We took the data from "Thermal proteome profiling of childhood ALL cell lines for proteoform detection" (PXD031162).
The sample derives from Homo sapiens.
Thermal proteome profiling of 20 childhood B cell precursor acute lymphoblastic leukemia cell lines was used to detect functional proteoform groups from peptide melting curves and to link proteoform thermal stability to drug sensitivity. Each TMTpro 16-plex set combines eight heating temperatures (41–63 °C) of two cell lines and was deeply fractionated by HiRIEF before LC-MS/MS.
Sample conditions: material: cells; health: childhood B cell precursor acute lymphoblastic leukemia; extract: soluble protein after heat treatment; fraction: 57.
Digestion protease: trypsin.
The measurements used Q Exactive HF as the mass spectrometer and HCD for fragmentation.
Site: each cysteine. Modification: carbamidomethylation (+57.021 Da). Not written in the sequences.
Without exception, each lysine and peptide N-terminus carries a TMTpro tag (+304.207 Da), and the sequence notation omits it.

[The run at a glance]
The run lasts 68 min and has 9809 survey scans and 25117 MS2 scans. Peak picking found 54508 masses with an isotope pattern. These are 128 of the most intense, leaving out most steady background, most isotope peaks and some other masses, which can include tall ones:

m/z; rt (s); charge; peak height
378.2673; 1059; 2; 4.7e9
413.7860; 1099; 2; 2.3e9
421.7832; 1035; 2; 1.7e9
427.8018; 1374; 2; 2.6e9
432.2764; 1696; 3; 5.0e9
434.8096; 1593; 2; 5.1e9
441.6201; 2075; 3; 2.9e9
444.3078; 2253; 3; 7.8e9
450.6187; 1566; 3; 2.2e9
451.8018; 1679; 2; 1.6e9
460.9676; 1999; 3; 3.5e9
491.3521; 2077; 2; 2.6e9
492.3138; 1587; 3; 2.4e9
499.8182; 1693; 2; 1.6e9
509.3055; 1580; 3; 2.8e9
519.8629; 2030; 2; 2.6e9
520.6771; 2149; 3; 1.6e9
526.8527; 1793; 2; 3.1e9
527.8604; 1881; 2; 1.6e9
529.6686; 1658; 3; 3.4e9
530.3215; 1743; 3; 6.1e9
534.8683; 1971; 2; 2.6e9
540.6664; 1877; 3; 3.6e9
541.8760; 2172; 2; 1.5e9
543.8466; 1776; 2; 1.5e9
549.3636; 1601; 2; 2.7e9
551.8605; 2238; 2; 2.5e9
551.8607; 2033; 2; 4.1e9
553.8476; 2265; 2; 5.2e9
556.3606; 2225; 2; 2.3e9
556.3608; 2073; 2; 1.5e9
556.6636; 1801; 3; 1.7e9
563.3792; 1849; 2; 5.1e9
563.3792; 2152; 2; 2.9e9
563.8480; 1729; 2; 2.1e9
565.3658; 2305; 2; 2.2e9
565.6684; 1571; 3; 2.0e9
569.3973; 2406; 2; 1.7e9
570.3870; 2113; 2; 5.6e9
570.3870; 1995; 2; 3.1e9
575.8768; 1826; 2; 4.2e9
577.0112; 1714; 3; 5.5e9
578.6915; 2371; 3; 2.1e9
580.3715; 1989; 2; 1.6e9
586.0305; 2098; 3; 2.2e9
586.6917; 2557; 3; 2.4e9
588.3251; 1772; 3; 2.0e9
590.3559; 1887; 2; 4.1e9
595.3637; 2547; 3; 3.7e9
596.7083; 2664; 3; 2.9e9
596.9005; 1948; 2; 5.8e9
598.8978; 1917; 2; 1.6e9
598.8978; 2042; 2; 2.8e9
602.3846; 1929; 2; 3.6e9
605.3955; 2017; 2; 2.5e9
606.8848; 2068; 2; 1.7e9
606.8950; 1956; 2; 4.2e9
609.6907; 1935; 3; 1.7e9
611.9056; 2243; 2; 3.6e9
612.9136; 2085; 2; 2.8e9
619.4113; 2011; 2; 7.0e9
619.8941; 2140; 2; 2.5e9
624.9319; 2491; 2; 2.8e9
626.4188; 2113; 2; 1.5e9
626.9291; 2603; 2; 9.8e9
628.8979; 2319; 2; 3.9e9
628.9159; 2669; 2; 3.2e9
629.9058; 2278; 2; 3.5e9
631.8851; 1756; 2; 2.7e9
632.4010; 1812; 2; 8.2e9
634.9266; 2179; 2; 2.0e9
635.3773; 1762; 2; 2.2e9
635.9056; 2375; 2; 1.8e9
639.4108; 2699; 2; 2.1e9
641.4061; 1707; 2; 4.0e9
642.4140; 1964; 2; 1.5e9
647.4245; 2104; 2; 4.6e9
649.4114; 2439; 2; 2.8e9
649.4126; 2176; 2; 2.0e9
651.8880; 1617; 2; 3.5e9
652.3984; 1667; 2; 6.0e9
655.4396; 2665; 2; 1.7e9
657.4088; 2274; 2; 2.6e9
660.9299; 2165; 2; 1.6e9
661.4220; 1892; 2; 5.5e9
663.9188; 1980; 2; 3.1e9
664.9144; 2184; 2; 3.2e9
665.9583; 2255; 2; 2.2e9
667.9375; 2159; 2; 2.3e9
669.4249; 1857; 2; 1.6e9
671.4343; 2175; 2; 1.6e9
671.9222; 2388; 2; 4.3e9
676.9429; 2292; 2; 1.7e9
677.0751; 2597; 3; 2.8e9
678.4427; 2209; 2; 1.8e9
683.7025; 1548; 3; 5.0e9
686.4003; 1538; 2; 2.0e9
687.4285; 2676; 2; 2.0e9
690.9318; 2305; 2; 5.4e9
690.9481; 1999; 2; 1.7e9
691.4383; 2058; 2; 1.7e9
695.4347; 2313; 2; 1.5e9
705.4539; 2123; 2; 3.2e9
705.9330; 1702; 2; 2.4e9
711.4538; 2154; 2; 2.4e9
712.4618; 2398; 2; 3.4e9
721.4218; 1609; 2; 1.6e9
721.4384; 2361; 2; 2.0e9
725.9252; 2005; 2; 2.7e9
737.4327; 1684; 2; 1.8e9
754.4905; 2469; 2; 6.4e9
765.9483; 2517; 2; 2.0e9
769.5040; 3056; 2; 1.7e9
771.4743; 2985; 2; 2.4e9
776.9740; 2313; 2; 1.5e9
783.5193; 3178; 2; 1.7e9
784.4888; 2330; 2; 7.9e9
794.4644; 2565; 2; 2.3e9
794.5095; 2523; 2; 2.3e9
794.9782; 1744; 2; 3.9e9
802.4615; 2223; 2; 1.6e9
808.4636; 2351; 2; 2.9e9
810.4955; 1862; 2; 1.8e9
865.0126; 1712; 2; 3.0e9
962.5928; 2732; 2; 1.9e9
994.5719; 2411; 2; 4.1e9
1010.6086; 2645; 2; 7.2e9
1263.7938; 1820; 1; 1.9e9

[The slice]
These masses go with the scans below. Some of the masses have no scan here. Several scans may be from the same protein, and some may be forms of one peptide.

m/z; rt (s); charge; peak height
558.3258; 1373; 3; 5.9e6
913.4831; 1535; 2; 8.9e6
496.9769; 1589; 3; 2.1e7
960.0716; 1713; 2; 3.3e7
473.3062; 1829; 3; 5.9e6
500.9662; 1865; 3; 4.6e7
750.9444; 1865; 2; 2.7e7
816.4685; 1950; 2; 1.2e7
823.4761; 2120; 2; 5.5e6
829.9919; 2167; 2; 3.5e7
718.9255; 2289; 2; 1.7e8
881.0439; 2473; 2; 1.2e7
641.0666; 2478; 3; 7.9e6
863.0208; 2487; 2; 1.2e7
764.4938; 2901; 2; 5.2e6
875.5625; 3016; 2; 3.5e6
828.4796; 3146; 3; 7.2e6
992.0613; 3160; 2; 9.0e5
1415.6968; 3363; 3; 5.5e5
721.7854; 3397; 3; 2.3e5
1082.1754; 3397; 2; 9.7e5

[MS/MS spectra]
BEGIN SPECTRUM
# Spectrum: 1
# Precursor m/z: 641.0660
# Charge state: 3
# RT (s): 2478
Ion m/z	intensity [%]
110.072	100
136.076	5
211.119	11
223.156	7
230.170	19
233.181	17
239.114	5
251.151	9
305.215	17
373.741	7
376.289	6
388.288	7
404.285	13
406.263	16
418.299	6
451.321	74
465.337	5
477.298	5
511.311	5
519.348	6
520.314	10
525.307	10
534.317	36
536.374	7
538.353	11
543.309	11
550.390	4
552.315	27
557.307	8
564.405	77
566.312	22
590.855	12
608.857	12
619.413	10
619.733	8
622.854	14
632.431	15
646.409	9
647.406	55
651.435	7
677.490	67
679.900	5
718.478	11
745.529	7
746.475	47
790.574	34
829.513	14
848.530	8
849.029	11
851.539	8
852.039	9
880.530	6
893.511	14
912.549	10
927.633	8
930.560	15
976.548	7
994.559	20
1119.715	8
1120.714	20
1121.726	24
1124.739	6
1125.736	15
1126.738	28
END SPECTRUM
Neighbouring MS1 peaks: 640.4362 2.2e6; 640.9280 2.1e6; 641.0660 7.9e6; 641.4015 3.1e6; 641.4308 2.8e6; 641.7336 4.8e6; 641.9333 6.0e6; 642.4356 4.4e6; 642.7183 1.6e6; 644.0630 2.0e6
Candidates:
#1 TAGLVM[Oxidation]THLILK, probability 99%
Fragment assignments:
mz,ion
110.072,Imm-H
564.405,y2+
451.321,y1+
677.490,y3+
647.406,b4+
746.475,b5+
534.317,b3+
790.574,y4+
566.312,b8++
994.559,b7+
305.215,tag ion
406.263,b1+
930.560,b7-CH4SO+
893.511,b6+
829.513,b6-CH4SO+
622.854,b9++
211.119,int. TH-CO
718.478,a5+
619.413,a4+
251.151,int. HL
557.307,b8-H2O++
927.633,y5+
619.733,prec-CH4SO+++
223.156,int. HL-CO
976.548,b7-H2O+
239.114,int. TH
477.298,b2+

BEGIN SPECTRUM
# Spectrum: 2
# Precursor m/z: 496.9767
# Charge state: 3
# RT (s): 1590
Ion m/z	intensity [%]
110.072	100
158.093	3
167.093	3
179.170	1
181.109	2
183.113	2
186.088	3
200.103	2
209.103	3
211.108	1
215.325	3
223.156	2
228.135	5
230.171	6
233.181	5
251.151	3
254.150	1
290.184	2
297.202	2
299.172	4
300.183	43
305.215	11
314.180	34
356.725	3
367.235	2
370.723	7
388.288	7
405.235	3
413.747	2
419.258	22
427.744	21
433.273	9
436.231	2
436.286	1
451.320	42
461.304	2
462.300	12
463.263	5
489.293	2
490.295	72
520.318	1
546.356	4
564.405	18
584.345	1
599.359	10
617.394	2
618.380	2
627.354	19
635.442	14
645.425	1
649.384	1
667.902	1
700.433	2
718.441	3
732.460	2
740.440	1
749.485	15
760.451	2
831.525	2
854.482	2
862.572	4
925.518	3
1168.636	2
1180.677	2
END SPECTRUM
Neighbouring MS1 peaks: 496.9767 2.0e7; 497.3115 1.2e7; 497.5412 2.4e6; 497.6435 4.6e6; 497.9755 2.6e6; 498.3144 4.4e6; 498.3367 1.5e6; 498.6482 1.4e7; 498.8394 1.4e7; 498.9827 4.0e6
Candidates:
#1 NAHLNALK, probability 99%
Fragment assignments:
mz,ion
110.072,Imm-H
490.295,b2+
451.320,y1+
314.180,b3++
419.258,b1+
427.744,b5++
627.354,b3+
564.405,y2+
749.485,y4+
635.442,y3+
462.300,a2+
305.215,tag ion
599.359,a3+
370.723,b4++
463.263,b6++
228.135,int. LN
299.172,int. LNA
862.572,y5+
209.103,int. AH
251.151,int. HL
925.518,b6+
186.088,int. NA
158.093,int. NA-CO
732.460,y4-NH3+
181.109,int. AH-CO
436.231,int. AHLN
223.156,int. HL-CO
854.482,b5+
740.440,b4+

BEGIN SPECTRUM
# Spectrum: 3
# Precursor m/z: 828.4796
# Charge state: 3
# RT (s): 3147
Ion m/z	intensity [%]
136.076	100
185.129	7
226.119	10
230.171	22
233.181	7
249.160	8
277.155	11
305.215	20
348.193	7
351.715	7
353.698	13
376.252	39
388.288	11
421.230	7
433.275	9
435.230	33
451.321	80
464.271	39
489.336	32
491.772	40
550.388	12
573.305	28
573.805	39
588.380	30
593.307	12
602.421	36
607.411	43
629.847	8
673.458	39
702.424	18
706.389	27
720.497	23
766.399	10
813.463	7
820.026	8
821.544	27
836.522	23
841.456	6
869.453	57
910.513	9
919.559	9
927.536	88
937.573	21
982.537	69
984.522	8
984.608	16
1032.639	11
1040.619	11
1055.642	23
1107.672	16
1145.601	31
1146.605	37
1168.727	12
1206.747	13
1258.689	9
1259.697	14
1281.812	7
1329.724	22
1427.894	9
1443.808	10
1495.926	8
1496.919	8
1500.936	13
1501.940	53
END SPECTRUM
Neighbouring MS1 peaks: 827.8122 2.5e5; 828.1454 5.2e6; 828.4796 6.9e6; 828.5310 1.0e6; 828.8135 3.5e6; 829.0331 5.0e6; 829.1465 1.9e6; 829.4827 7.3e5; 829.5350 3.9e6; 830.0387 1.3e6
Candidates:
#1 QCLYLYLALLPQNHK at M+1, probability 99%
Fragment assignments:
mz,ion
136.076,Imm-Y
927.536,y5+
451.321,y1+
982.537,b5+
869.453,b4+
464.271,y5++
1146.605,b6+ M+1
1145.601,b6+
588.380,y2+
706.389,b3+
1329.724,b8+
305.215,tag ion
702.424,y3+
1259.697,b7+ M+1
593.307,b2+
277.155,int. LY
1040.619,y6+
226.119,int. PQ
433.275,b1+
910.513,y5-NH3+
1258.689,b7+
249.160,int. LY-CO
351.715,y3++
348.193,int. YLA
185.129,int. LA
813.463,y4-NH3+
841.456,a4+

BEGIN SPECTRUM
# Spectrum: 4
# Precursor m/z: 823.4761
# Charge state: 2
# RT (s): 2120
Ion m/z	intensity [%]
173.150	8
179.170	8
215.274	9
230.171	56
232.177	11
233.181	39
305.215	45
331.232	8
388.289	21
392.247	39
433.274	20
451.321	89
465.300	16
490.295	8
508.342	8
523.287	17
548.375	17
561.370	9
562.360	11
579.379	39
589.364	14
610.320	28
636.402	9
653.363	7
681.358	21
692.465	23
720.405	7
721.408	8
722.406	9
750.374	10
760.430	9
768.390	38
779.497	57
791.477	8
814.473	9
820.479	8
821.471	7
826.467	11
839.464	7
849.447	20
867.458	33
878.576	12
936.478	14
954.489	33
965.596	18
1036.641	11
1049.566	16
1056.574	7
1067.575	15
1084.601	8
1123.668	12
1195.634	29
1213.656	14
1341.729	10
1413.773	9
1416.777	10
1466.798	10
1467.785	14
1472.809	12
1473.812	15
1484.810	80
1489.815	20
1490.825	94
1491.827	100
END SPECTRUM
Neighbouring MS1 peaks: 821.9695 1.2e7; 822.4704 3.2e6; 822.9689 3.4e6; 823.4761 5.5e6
Candidates:
#1 SMSASVSLQK, probability 99%
Fragment assignments:
mz,ion
451.321,y1+
779.497,y4+
305.215,tag ion
392.247,b1+
579.379,y2+
768.390,b5+
954.489,b7+
867.458,b6+
1195.634,b9+
610.320,b3+
692.465,y3+
681.358,b4+
849.447,b6-H2O+
965.596,y6+
523.287,b2+
1049.566,b8-H2O+
1067.575,b8+
936.478,b7-H2O+
1123.668,y8+
1036.641,y7+
750.374,b5-H2O+
561.370,y2-H2O+
814.473,prec-H2O++
839.464,a6+
653.363,a4+

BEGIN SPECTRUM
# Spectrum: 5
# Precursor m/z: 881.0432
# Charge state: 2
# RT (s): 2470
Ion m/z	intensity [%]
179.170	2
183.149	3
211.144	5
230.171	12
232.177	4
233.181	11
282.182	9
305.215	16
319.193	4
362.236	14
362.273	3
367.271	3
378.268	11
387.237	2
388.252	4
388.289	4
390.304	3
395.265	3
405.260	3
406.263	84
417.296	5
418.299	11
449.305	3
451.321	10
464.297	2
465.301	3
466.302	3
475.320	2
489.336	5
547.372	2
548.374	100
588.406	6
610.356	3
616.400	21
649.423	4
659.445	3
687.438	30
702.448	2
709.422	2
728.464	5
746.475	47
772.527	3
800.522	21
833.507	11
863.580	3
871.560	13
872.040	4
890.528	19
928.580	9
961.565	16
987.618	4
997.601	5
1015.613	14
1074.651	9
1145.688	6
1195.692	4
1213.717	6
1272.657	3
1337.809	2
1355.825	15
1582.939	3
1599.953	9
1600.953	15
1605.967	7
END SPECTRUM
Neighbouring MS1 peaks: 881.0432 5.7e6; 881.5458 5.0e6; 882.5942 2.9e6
Candidates:
#1 TPLALAGSPTPK, probability 99%
Fragment assignments:
mz,ion
548.374,y2+
406.263,b1+
746.475,y4+
687.438,b4+
616.400,b3+
800.522,b5+
890.528,y6+
961.565,y7+
305.215,tag ion
1355.825,y11+
1015.613,b8+
871.560,b6+
378.268,a1+
833.507,y5+
451.321,y1+
928.580,b7+
282.182,int. PLA
1074.651,y8+
588.406,a3+
1213.717,b10+
1145.688,y9+
211.144,int. PL
997.601,b8-H2O+
728.464,y4-H2O+
649.423,y3+
987.618,a8+
872.040,prec-H2O++
183.149,int. PL-CO
395.265,int. PLAL
659.445,a4+
466.302,int. PLALA
772.527,a5+
475.320,a2+
1337.809,y11-H2O+

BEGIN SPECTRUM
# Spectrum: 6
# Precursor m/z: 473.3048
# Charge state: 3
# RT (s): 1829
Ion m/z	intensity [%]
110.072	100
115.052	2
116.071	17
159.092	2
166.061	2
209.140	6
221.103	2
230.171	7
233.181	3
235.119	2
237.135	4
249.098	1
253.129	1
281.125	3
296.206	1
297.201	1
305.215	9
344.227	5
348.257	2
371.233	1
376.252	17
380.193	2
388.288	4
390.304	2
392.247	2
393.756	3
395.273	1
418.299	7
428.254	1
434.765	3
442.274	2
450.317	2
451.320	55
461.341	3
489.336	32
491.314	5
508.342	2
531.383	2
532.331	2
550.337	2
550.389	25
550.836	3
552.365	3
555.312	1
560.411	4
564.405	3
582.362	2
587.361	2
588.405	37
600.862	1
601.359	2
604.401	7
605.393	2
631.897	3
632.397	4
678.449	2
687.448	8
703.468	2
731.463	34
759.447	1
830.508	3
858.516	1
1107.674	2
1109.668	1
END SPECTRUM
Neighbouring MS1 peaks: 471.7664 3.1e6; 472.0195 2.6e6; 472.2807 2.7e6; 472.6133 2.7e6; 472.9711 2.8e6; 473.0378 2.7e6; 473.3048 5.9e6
Candidates:
#1 IAVE[Methyl]HVK, probability 40%
#2 IAVE[Methyl]VHK, probability 30%
The order of two neighbouring residues is in doubt.
Fragment assignments (top candidate):
mz,ion
110.072,Imm-H
451.320,y1+
588.405,b3+
731.463,b4+
489.336,b2+
550.389,y2+
305.215,tag ion
687.448,y3+
418.299,b1+
209.140,int. HV-CO
344.227,y3++
560.411,a3+
237.135,int. HV
434.765,b5++
461.341,a2+
281.125,int. E[Methyl]H
830.508,y4+
703.468,a4+
390.304,a1+
380.193,int. VE[Methyl]H
253.129,int. E[Methyl]H-CO

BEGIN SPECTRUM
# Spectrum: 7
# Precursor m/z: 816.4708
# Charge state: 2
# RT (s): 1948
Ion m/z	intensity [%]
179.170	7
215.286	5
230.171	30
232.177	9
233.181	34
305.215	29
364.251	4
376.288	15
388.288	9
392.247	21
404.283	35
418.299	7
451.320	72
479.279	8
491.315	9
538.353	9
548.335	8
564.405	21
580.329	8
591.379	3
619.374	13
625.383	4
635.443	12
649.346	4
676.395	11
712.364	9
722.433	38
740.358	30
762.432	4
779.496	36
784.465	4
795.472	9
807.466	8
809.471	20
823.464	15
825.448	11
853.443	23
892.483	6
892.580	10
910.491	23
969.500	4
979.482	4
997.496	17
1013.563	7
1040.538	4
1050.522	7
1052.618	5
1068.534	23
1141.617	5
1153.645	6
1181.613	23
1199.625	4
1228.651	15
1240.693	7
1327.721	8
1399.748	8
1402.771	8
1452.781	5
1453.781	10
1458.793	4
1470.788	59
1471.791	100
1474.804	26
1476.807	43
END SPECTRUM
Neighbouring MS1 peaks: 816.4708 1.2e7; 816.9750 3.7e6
Candidates:
#1 VSGAGFSPSSK, probability 99%
Fragment assignments:
mz,ion
451.320,y1+
722.433,y4+
404.283,b1+
305.215,tag ion
910.491,b7+
1181.613,b10+
809.471,y5+
1228.651,y10+
376.288,a1+
823.464,b6+
619.374,b4+
676.395,b5+
491.315,b2+
795.472,a6+
538.353,y2+
548.335,b3+
807.466,prec-H2O++
1013.563,y7+
892.483,b7-H2O+
1141.617,y9+
625.383,y3+
591.379,a4+

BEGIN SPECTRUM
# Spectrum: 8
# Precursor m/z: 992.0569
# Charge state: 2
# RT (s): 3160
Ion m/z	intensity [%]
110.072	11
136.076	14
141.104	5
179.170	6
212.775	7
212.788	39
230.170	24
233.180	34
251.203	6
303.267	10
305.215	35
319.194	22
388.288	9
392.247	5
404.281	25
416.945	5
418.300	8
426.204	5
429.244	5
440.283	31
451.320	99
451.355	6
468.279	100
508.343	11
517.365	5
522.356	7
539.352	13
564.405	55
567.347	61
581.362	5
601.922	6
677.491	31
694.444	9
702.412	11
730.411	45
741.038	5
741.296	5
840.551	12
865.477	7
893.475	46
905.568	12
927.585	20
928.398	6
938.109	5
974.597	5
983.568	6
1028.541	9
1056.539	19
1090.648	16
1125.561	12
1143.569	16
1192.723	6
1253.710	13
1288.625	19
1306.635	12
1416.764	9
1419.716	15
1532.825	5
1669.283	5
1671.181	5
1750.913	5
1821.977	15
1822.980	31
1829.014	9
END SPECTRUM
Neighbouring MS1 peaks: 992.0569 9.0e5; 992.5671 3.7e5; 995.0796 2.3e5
Candidates:
#1 YVYYYSYLLK, probability 90%
Fragment assignments:
mz,ion
468.279,b1+
451.320,y1+
567.347,b2+
564.405,y2+
893.475,b4+
730.411,b3+
305.215,tag ion
677.491,y3+
440.283,a1+
927.585,y5+
1056.539,b5+
1288.625,b7-H2O+
1143.569,b6+
1090.648,y6+
1419.716,b8+
136.076,Imm-Y
1253.710,y7+
539.352,a2+
1306.635,b7+
1125.561,b6-H2O+
840.551,y4+
702.412,a3+
1028.541,a5+
1416.764,y8+
865.477,a4+
426.204,int. VYY

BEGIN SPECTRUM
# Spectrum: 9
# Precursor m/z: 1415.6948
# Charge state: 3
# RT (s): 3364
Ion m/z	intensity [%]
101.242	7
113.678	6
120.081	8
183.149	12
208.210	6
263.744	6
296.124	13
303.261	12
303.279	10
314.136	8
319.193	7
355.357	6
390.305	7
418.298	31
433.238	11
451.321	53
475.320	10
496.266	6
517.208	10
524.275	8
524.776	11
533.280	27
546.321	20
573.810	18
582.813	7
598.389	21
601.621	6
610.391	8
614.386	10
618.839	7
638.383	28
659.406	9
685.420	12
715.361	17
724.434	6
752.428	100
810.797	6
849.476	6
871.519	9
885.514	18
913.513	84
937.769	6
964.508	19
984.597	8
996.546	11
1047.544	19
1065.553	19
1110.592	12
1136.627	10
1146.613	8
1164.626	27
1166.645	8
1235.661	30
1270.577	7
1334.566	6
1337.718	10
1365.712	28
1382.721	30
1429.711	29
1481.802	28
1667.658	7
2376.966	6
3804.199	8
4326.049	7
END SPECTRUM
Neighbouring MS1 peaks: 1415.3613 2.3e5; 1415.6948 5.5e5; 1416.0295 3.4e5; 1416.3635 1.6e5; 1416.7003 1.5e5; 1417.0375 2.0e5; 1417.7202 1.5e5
Candidates: unassigned

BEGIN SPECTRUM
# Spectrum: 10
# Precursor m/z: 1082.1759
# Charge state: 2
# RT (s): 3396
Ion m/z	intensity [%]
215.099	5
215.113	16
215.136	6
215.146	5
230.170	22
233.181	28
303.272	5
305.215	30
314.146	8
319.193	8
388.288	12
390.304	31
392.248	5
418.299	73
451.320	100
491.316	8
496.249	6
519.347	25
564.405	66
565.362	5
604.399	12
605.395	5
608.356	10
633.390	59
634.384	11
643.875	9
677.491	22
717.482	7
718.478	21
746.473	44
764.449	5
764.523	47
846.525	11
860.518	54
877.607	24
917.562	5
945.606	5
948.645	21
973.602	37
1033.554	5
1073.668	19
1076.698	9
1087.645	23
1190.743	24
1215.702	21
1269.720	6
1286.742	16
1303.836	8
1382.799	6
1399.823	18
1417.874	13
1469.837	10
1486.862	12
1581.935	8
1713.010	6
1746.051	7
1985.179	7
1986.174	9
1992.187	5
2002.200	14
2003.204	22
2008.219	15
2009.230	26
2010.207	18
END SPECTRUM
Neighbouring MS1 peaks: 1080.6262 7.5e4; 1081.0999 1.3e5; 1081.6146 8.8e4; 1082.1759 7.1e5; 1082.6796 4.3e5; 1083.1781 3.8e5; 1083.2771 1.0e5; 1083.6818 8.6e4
Candidates:
#1 ITNININQALSILK, probability 99%
Fragment assignments:
mz,ion
451.320,y1+
418.299,b1+
564.405,y2+
633.390,b3+
860.518,b5+
764.523,y4+
746.473,b4+
973.602,b6+
390.304,a1+
305.215,tag ion
519.347,b2+
1190.743,y8+
877.607,y5+
1087.645,b7+
677.491,y3+
718.478,a4+
948.645,y6+
1215.702,b8+
1073.668,prec-NH3++
1399.823,b10+
1286.742,b9+
1417.874,y10+
1486.862,b11+
1469.837,b11-NH3+
1076.698,y7+
314.146,int. NQA
1581.935,b12-H2O+
1303.836,y9+
1746.051,y13+
1713.010,b13+
1382.799,b10-NH3+
1269.720,b9-NH3+
945.606,a6+
605.395,a3+

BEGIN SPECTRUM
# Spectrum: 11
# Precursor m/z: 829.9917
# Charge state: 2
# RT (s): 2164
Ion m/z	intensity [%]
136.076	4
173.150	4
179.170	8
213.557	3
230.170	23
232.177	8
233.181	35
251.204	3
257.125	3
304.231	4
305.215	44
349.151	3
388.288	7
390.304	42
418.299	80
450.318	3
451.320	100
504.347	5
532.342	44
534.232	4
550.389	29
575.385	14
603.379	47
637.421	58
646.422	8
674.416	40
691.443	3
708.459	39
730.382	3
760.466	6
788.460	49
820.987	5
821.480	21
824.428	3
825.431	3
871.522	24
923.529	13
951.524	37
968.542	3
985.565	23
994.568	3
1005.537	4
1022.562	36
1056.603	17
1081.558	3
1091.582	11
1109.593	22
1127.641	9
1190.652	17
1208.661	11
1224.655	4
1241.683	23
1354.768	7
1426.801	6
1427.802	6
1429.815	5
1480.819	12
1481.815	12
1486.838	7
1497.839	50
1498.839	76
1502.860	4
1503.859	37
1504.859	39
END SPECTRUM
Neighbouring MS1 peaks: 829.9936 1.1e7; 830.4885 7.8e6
Candidates:
#1 INAANYASVK, probability 99%
Fragment assignments:
mz,ion
451.320,y1+
418.299,b1+
637.421,y3+
788.460,b5+
603.379,b3+
305.215,tag ion
532.342,b2+
390.304,a1+
674.416,b4+
708.459,y4+
951.524,b6+
1022.562,b7+
550.389,y2+
871.522,y5+
985.565,y6+
1241.683,y9+
1109.593,b8+
821.480,prec-NH3++
1056.603,y7+
1190.652,b9-H2O+
575.385,a3+
923.529,a6+
1208.661,b9+
1091.582,b8-H2O+
1127.641,y8+
646.422,a4+
760.466,a5+
820.987,prec-H2O++
504.347,a2+
136.076,Imm-Y
1005.537,b7-NH3+
1224.655,y9-NH3+
994.568,a7+
257.125,int. NAA
968.542,y6-NH3+
349.151,int. ANY

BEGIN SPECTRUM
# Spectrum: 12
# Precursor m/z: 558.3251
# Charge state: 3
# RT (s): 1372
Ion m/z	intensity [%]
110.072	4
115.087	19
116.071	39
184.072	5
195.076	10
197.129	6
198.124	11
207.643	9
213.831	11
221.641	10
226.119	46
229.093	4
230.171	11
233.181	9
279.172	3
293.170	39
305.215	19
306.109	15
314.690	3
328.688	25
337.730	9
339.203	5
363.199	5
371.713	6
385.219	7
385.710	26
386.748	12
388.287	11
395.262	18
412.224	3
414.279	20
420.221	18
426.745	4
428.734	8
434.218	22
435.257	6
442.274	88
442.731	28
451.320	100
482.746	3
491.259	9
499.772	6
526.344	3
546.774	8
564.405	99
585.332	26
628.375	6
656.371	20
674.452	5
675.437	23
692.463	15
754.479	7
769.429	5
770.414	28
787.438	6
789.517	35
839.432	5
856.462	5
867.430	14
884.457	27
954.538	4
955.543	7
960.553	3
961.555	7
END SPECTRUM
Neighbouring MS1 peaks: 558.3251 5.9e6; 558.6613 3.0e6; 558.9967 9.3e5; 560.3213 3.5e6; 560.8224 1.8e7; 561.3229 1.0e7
Candidates:
#1 HE[Methyl]ANNPQLK, probability 90%
Fragment assignments:
mz,ion
451.320,y1+
564.405,y2+
442.274,b1+
226.119,int. PQ
293.170,b2++
789.517,y4+
442.731,b5++
770.414,b4+
884.457,b5+
585.332,b2+
385.710,b4++
328.688,b3++
675.437,y3-NH3+
434.218,b5-NH3++
656.371,b3+
414.279,a1+
305.215,tag ion
395.262,y4++
692.463,y3+
867.430,b5-NH3+
386.748,y4-NH3++
198.124,int. PQ-CO
221.641,b1++
491.259,b6++
546.774,b7-NH3++
628.375,a3+
856.462,a5+
674.452,y3-H2O+
339.203,int. PQL
229.093,int. NN
110.072,Imm-H
482.746,b6-NH3++

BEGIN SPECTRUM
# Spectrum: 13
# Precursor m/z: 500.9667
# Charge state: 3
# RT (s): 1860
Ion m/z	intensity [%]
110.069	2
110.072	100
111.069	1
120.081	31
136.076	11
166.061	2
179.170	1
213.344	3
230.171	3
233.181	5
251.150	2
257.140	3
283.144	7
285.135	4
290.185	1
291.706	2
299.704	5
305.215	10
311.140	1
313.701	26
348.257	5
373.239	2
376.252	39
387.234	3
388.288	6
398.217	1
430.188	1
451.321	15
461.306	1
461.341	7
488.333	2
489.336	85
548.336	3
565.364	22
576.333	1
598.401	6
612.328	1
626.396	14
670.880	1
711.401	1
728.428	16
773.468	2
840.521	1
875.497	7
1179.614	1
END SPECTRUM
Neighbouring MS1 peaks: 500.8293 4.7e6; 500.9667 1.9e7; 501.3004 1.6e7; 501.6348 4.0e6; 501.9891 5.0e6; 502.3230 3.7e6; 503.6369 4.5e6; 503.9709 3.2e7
Candidates:
#1 AIHFYNK, probability 99%
Fragment assignments:
mz,ion
110.072,Imm-H
489.336,b2+
376.252,b1+
120.081,Imm-F
313.701,b3++
565.364,y2+
728.428,y3+
451.321,y1+
626.396,b3+
136.076,Imm-Y
305.215,tag ion
283.144,int. FY-CO
461.341,a2+
875.497,y4+
598.401,a3+
348.257,a1+
285.135,int. HF
548.336,y2-NH3+
387.234,b4++
257.140,int. HF-CO
773.468,b4+
251.150,int. IH
711.401,y3-NH3+
398.217,int. IHF
311.140,int. FY

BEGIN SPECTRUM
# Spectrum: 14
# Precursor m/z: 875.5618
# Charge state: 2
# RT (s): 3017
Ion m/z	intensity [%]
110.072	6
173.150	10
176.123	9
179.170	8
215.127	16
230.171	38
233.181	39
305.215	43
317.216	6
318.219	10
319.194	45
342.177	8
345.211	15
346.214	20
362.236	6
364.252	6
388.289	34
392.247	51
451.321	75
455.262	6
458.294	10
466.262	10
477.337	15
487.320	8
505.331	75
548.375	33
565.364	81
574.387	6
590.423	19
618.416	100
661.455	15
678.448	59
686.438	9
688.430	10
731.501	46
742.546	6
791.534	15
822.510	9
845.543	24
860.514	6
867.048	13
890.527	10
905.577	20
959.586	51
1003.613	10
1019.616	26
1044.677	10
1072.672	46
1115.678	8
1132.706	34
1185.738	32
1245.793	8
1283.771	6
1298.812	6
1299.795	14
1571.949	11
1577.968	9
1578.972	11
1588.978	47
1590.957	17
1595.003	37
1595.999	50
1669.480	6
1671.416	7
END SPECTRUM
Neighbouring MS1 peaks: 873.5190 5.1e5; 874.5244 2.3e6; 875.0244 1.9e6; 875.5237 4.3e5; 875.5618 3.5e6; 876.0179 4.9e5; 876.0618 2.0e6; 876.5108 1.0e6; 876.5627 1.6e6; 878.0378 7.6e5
Candidates:
#1 SLILNNIINK, probability 99%
Fragment assignments:
mz,ion
618.416,b3+
565.364,y2+
451.321,y1+
505.331,b2+
678.448,y3+
959.586,b6+
392.247,b1+
731.501,b4+
1072.672,b7+
305.215,tag ion
1132.706,y7+
1019.616,y6+
845.543,b5+
905.577,y5+
590.423,a3+
477.337,a2+
791.534,y4+
1299.795,b9+
867.048,prec-NH3++
1044.677,a7+
342.177,int. LNN
1245.793,y8+
1115.678,y7-NH3+
487.320,b2-H2O+
455.262,int. ILNN
364.252,a1+

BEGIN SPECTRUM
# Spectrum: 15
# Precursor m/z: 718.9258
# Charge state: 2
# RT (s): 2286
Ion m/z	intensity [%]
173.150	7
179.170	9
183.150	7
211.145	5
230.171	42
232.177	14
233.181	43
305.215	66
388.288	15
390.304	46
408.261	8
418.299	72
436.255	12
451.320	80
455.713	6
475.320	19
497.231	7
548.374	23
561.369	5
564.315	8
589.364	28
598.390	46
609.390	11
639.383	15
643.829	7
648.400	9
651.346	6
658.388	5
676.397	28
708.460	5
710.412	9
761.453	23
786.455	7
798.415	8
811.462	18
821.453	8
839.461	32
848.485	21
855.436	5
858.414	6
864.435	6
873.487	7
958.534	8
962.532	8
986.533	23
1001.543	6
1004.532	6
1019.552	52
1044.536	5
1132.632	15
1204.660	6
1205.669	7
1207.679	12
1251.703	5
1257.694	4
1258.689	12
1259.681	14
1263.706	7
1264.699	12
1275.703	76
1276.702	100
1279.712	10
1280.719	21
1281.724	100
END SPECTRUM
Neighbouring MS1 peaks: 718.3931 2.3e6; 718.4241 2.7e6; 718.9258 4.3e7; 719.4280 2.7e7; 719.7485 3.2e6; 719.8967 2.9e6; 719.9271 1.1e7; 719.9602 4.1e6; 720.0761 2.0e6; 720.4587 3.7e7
Candidates:
#1 IGNSYFK, probability 99%
Fragment assignments:
mz,ion
451.320,y1+
418.299,b1+
305.215,tag ion
1019.552,y6+
598.390,y2+
390.304,a1+
839.461,b5+
589.364,b3+
676.397,b4+
986.533,b6+
761.453,y3+
848.485,y4+
475.320,b2+
811.462,a5+
710.412,prec-NH3++
648.400,a4+
821.453,b5-H2O+
958.534,a6+
962.532,y5+
1001.543,y6-H2O+
561.369,a3+
658.388,b4-H2O+
Likely interfering peptide: MQSFGMK (2+, m/z 718.90): b2+ 564.315, y3+ 639.383, b3+ 651.346, y4+ 786.455, b4+ 798.415, b5+ 855.436, y5+ 873.487

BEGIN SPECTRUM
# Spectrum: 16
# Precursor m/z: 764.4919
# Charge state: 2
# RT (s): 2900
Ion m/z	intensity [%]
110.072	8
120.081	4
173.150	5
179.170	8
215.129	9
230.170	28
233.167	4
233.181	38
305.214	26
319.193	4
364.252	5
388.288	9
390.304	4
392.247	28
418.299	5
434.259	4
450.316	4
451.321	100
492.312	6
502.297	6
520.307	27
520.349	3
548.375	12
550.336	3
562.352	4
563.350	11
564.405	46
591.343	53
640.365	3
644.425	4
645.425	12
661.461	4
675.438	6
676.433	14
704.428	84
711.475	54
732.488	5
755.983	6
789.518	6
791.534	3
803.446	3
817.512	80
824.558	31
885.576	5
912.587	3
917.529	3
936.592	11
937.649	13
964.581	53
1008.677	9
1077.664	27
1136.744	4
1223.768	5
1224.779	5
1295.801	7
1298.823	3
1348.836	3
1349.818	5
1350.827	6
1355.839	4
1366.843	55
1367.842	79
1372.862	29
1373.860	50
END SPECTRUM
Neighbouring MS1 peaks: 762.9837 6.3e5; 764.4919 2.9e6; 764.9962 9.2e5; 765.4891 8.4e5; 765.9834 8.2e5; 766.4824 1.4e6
Candidates:
#1 SQALLFIK, probability 99%
Fragment assignments:
mz,ion
451.321,y1+
704.428,b4+
817.512,b5+
711.475,y3+
591.343,b3+
964.581,b6+
564.405,y2+
824.558,y4+
392.247,b1+
1077.664,b7+
520.307,b2+
305.214,tag ion
676.433,a4+
937.649,y5+
563.350,a3+
1008.677,y6+
502.297,b2-H2O+
492.312,a2+
755.983,prec-NH3++
789.518,a5+
364.252,a1+
120.081,Imm-F
1136.744,y7+

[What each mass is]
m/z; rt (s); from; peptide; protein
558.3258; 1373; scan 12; HE[Methyl]ANNPQLK; STIP1
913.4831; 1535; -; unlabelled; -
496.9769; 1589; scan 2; NAHLNALK; NCAPD2
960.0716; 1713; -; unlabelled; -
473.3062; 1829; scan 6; IAVE[Methyl]HVK (only a guess); -
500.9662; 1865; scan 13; AIHFYNK; STIP1
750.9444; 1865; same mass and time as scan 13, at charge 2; AIHFYNK; STIP1
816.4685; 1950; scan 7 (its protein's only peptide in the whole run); VSGAGFSPSSK; TNKS1BP1 (rests on one peptide)
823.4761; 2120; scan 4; SMSASVSLQK; KNTC1
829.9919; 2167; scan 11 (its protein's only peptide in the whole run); INAANYASVK; ABHD14B (rests on one peptide)
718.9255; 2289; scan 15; IGNSYFK; STIP1
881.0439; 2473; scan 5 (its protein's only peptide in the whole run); TPLALAGSPTPK; WIZ (rests on one peptide)
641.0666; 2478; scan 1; TAGLVM[Oxidation]THLILK; NCAPD2
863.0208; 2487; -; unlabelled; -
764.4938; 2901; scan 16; SQALLFIK; SYMPK
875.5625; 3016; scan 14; SLILNNIINK; KNTC1
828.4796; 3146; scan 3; QCLYLYLALLPQNHK at M+1; SYMPK
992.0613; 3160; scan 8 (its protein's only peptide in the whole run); YVYYYSYLLK; PTEN (rests on one peptide)
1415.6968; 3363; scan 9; unlabelled; -
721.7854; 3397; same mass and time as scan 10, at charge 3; ITNININQALSILK; KNTC1
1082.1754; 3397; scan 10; ITNININQALSILK; KNTC1

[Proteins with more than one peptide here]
- Scans 1 and 2: 2 peptides of Condensin complex subunit 1 (NCAPD2, Q15021). These scans cover residues 111-118 and 1111-1122 of its 1401 residues.
- Scans 3 and 16: 2 peptides of Symplekin (SYMPK, Q92797). These scans cover residues 730-737 and 789-803 of its 1274 residues.
- Scans 4, 10 and 14: 3 peptides of Kinetochore-associated protein 1 (KNTC1, P50748). These scans cover residues 590-599, 1544-1557 and 2126-2135 of its 2209 residues.
- Scans 12, 13 and 15: 3 peptides of Stress-induced-phosphoprotein 1 (STIP1, P31948). These scans cover residues 101-109, 306-312 and 319-325 of its 543 residues.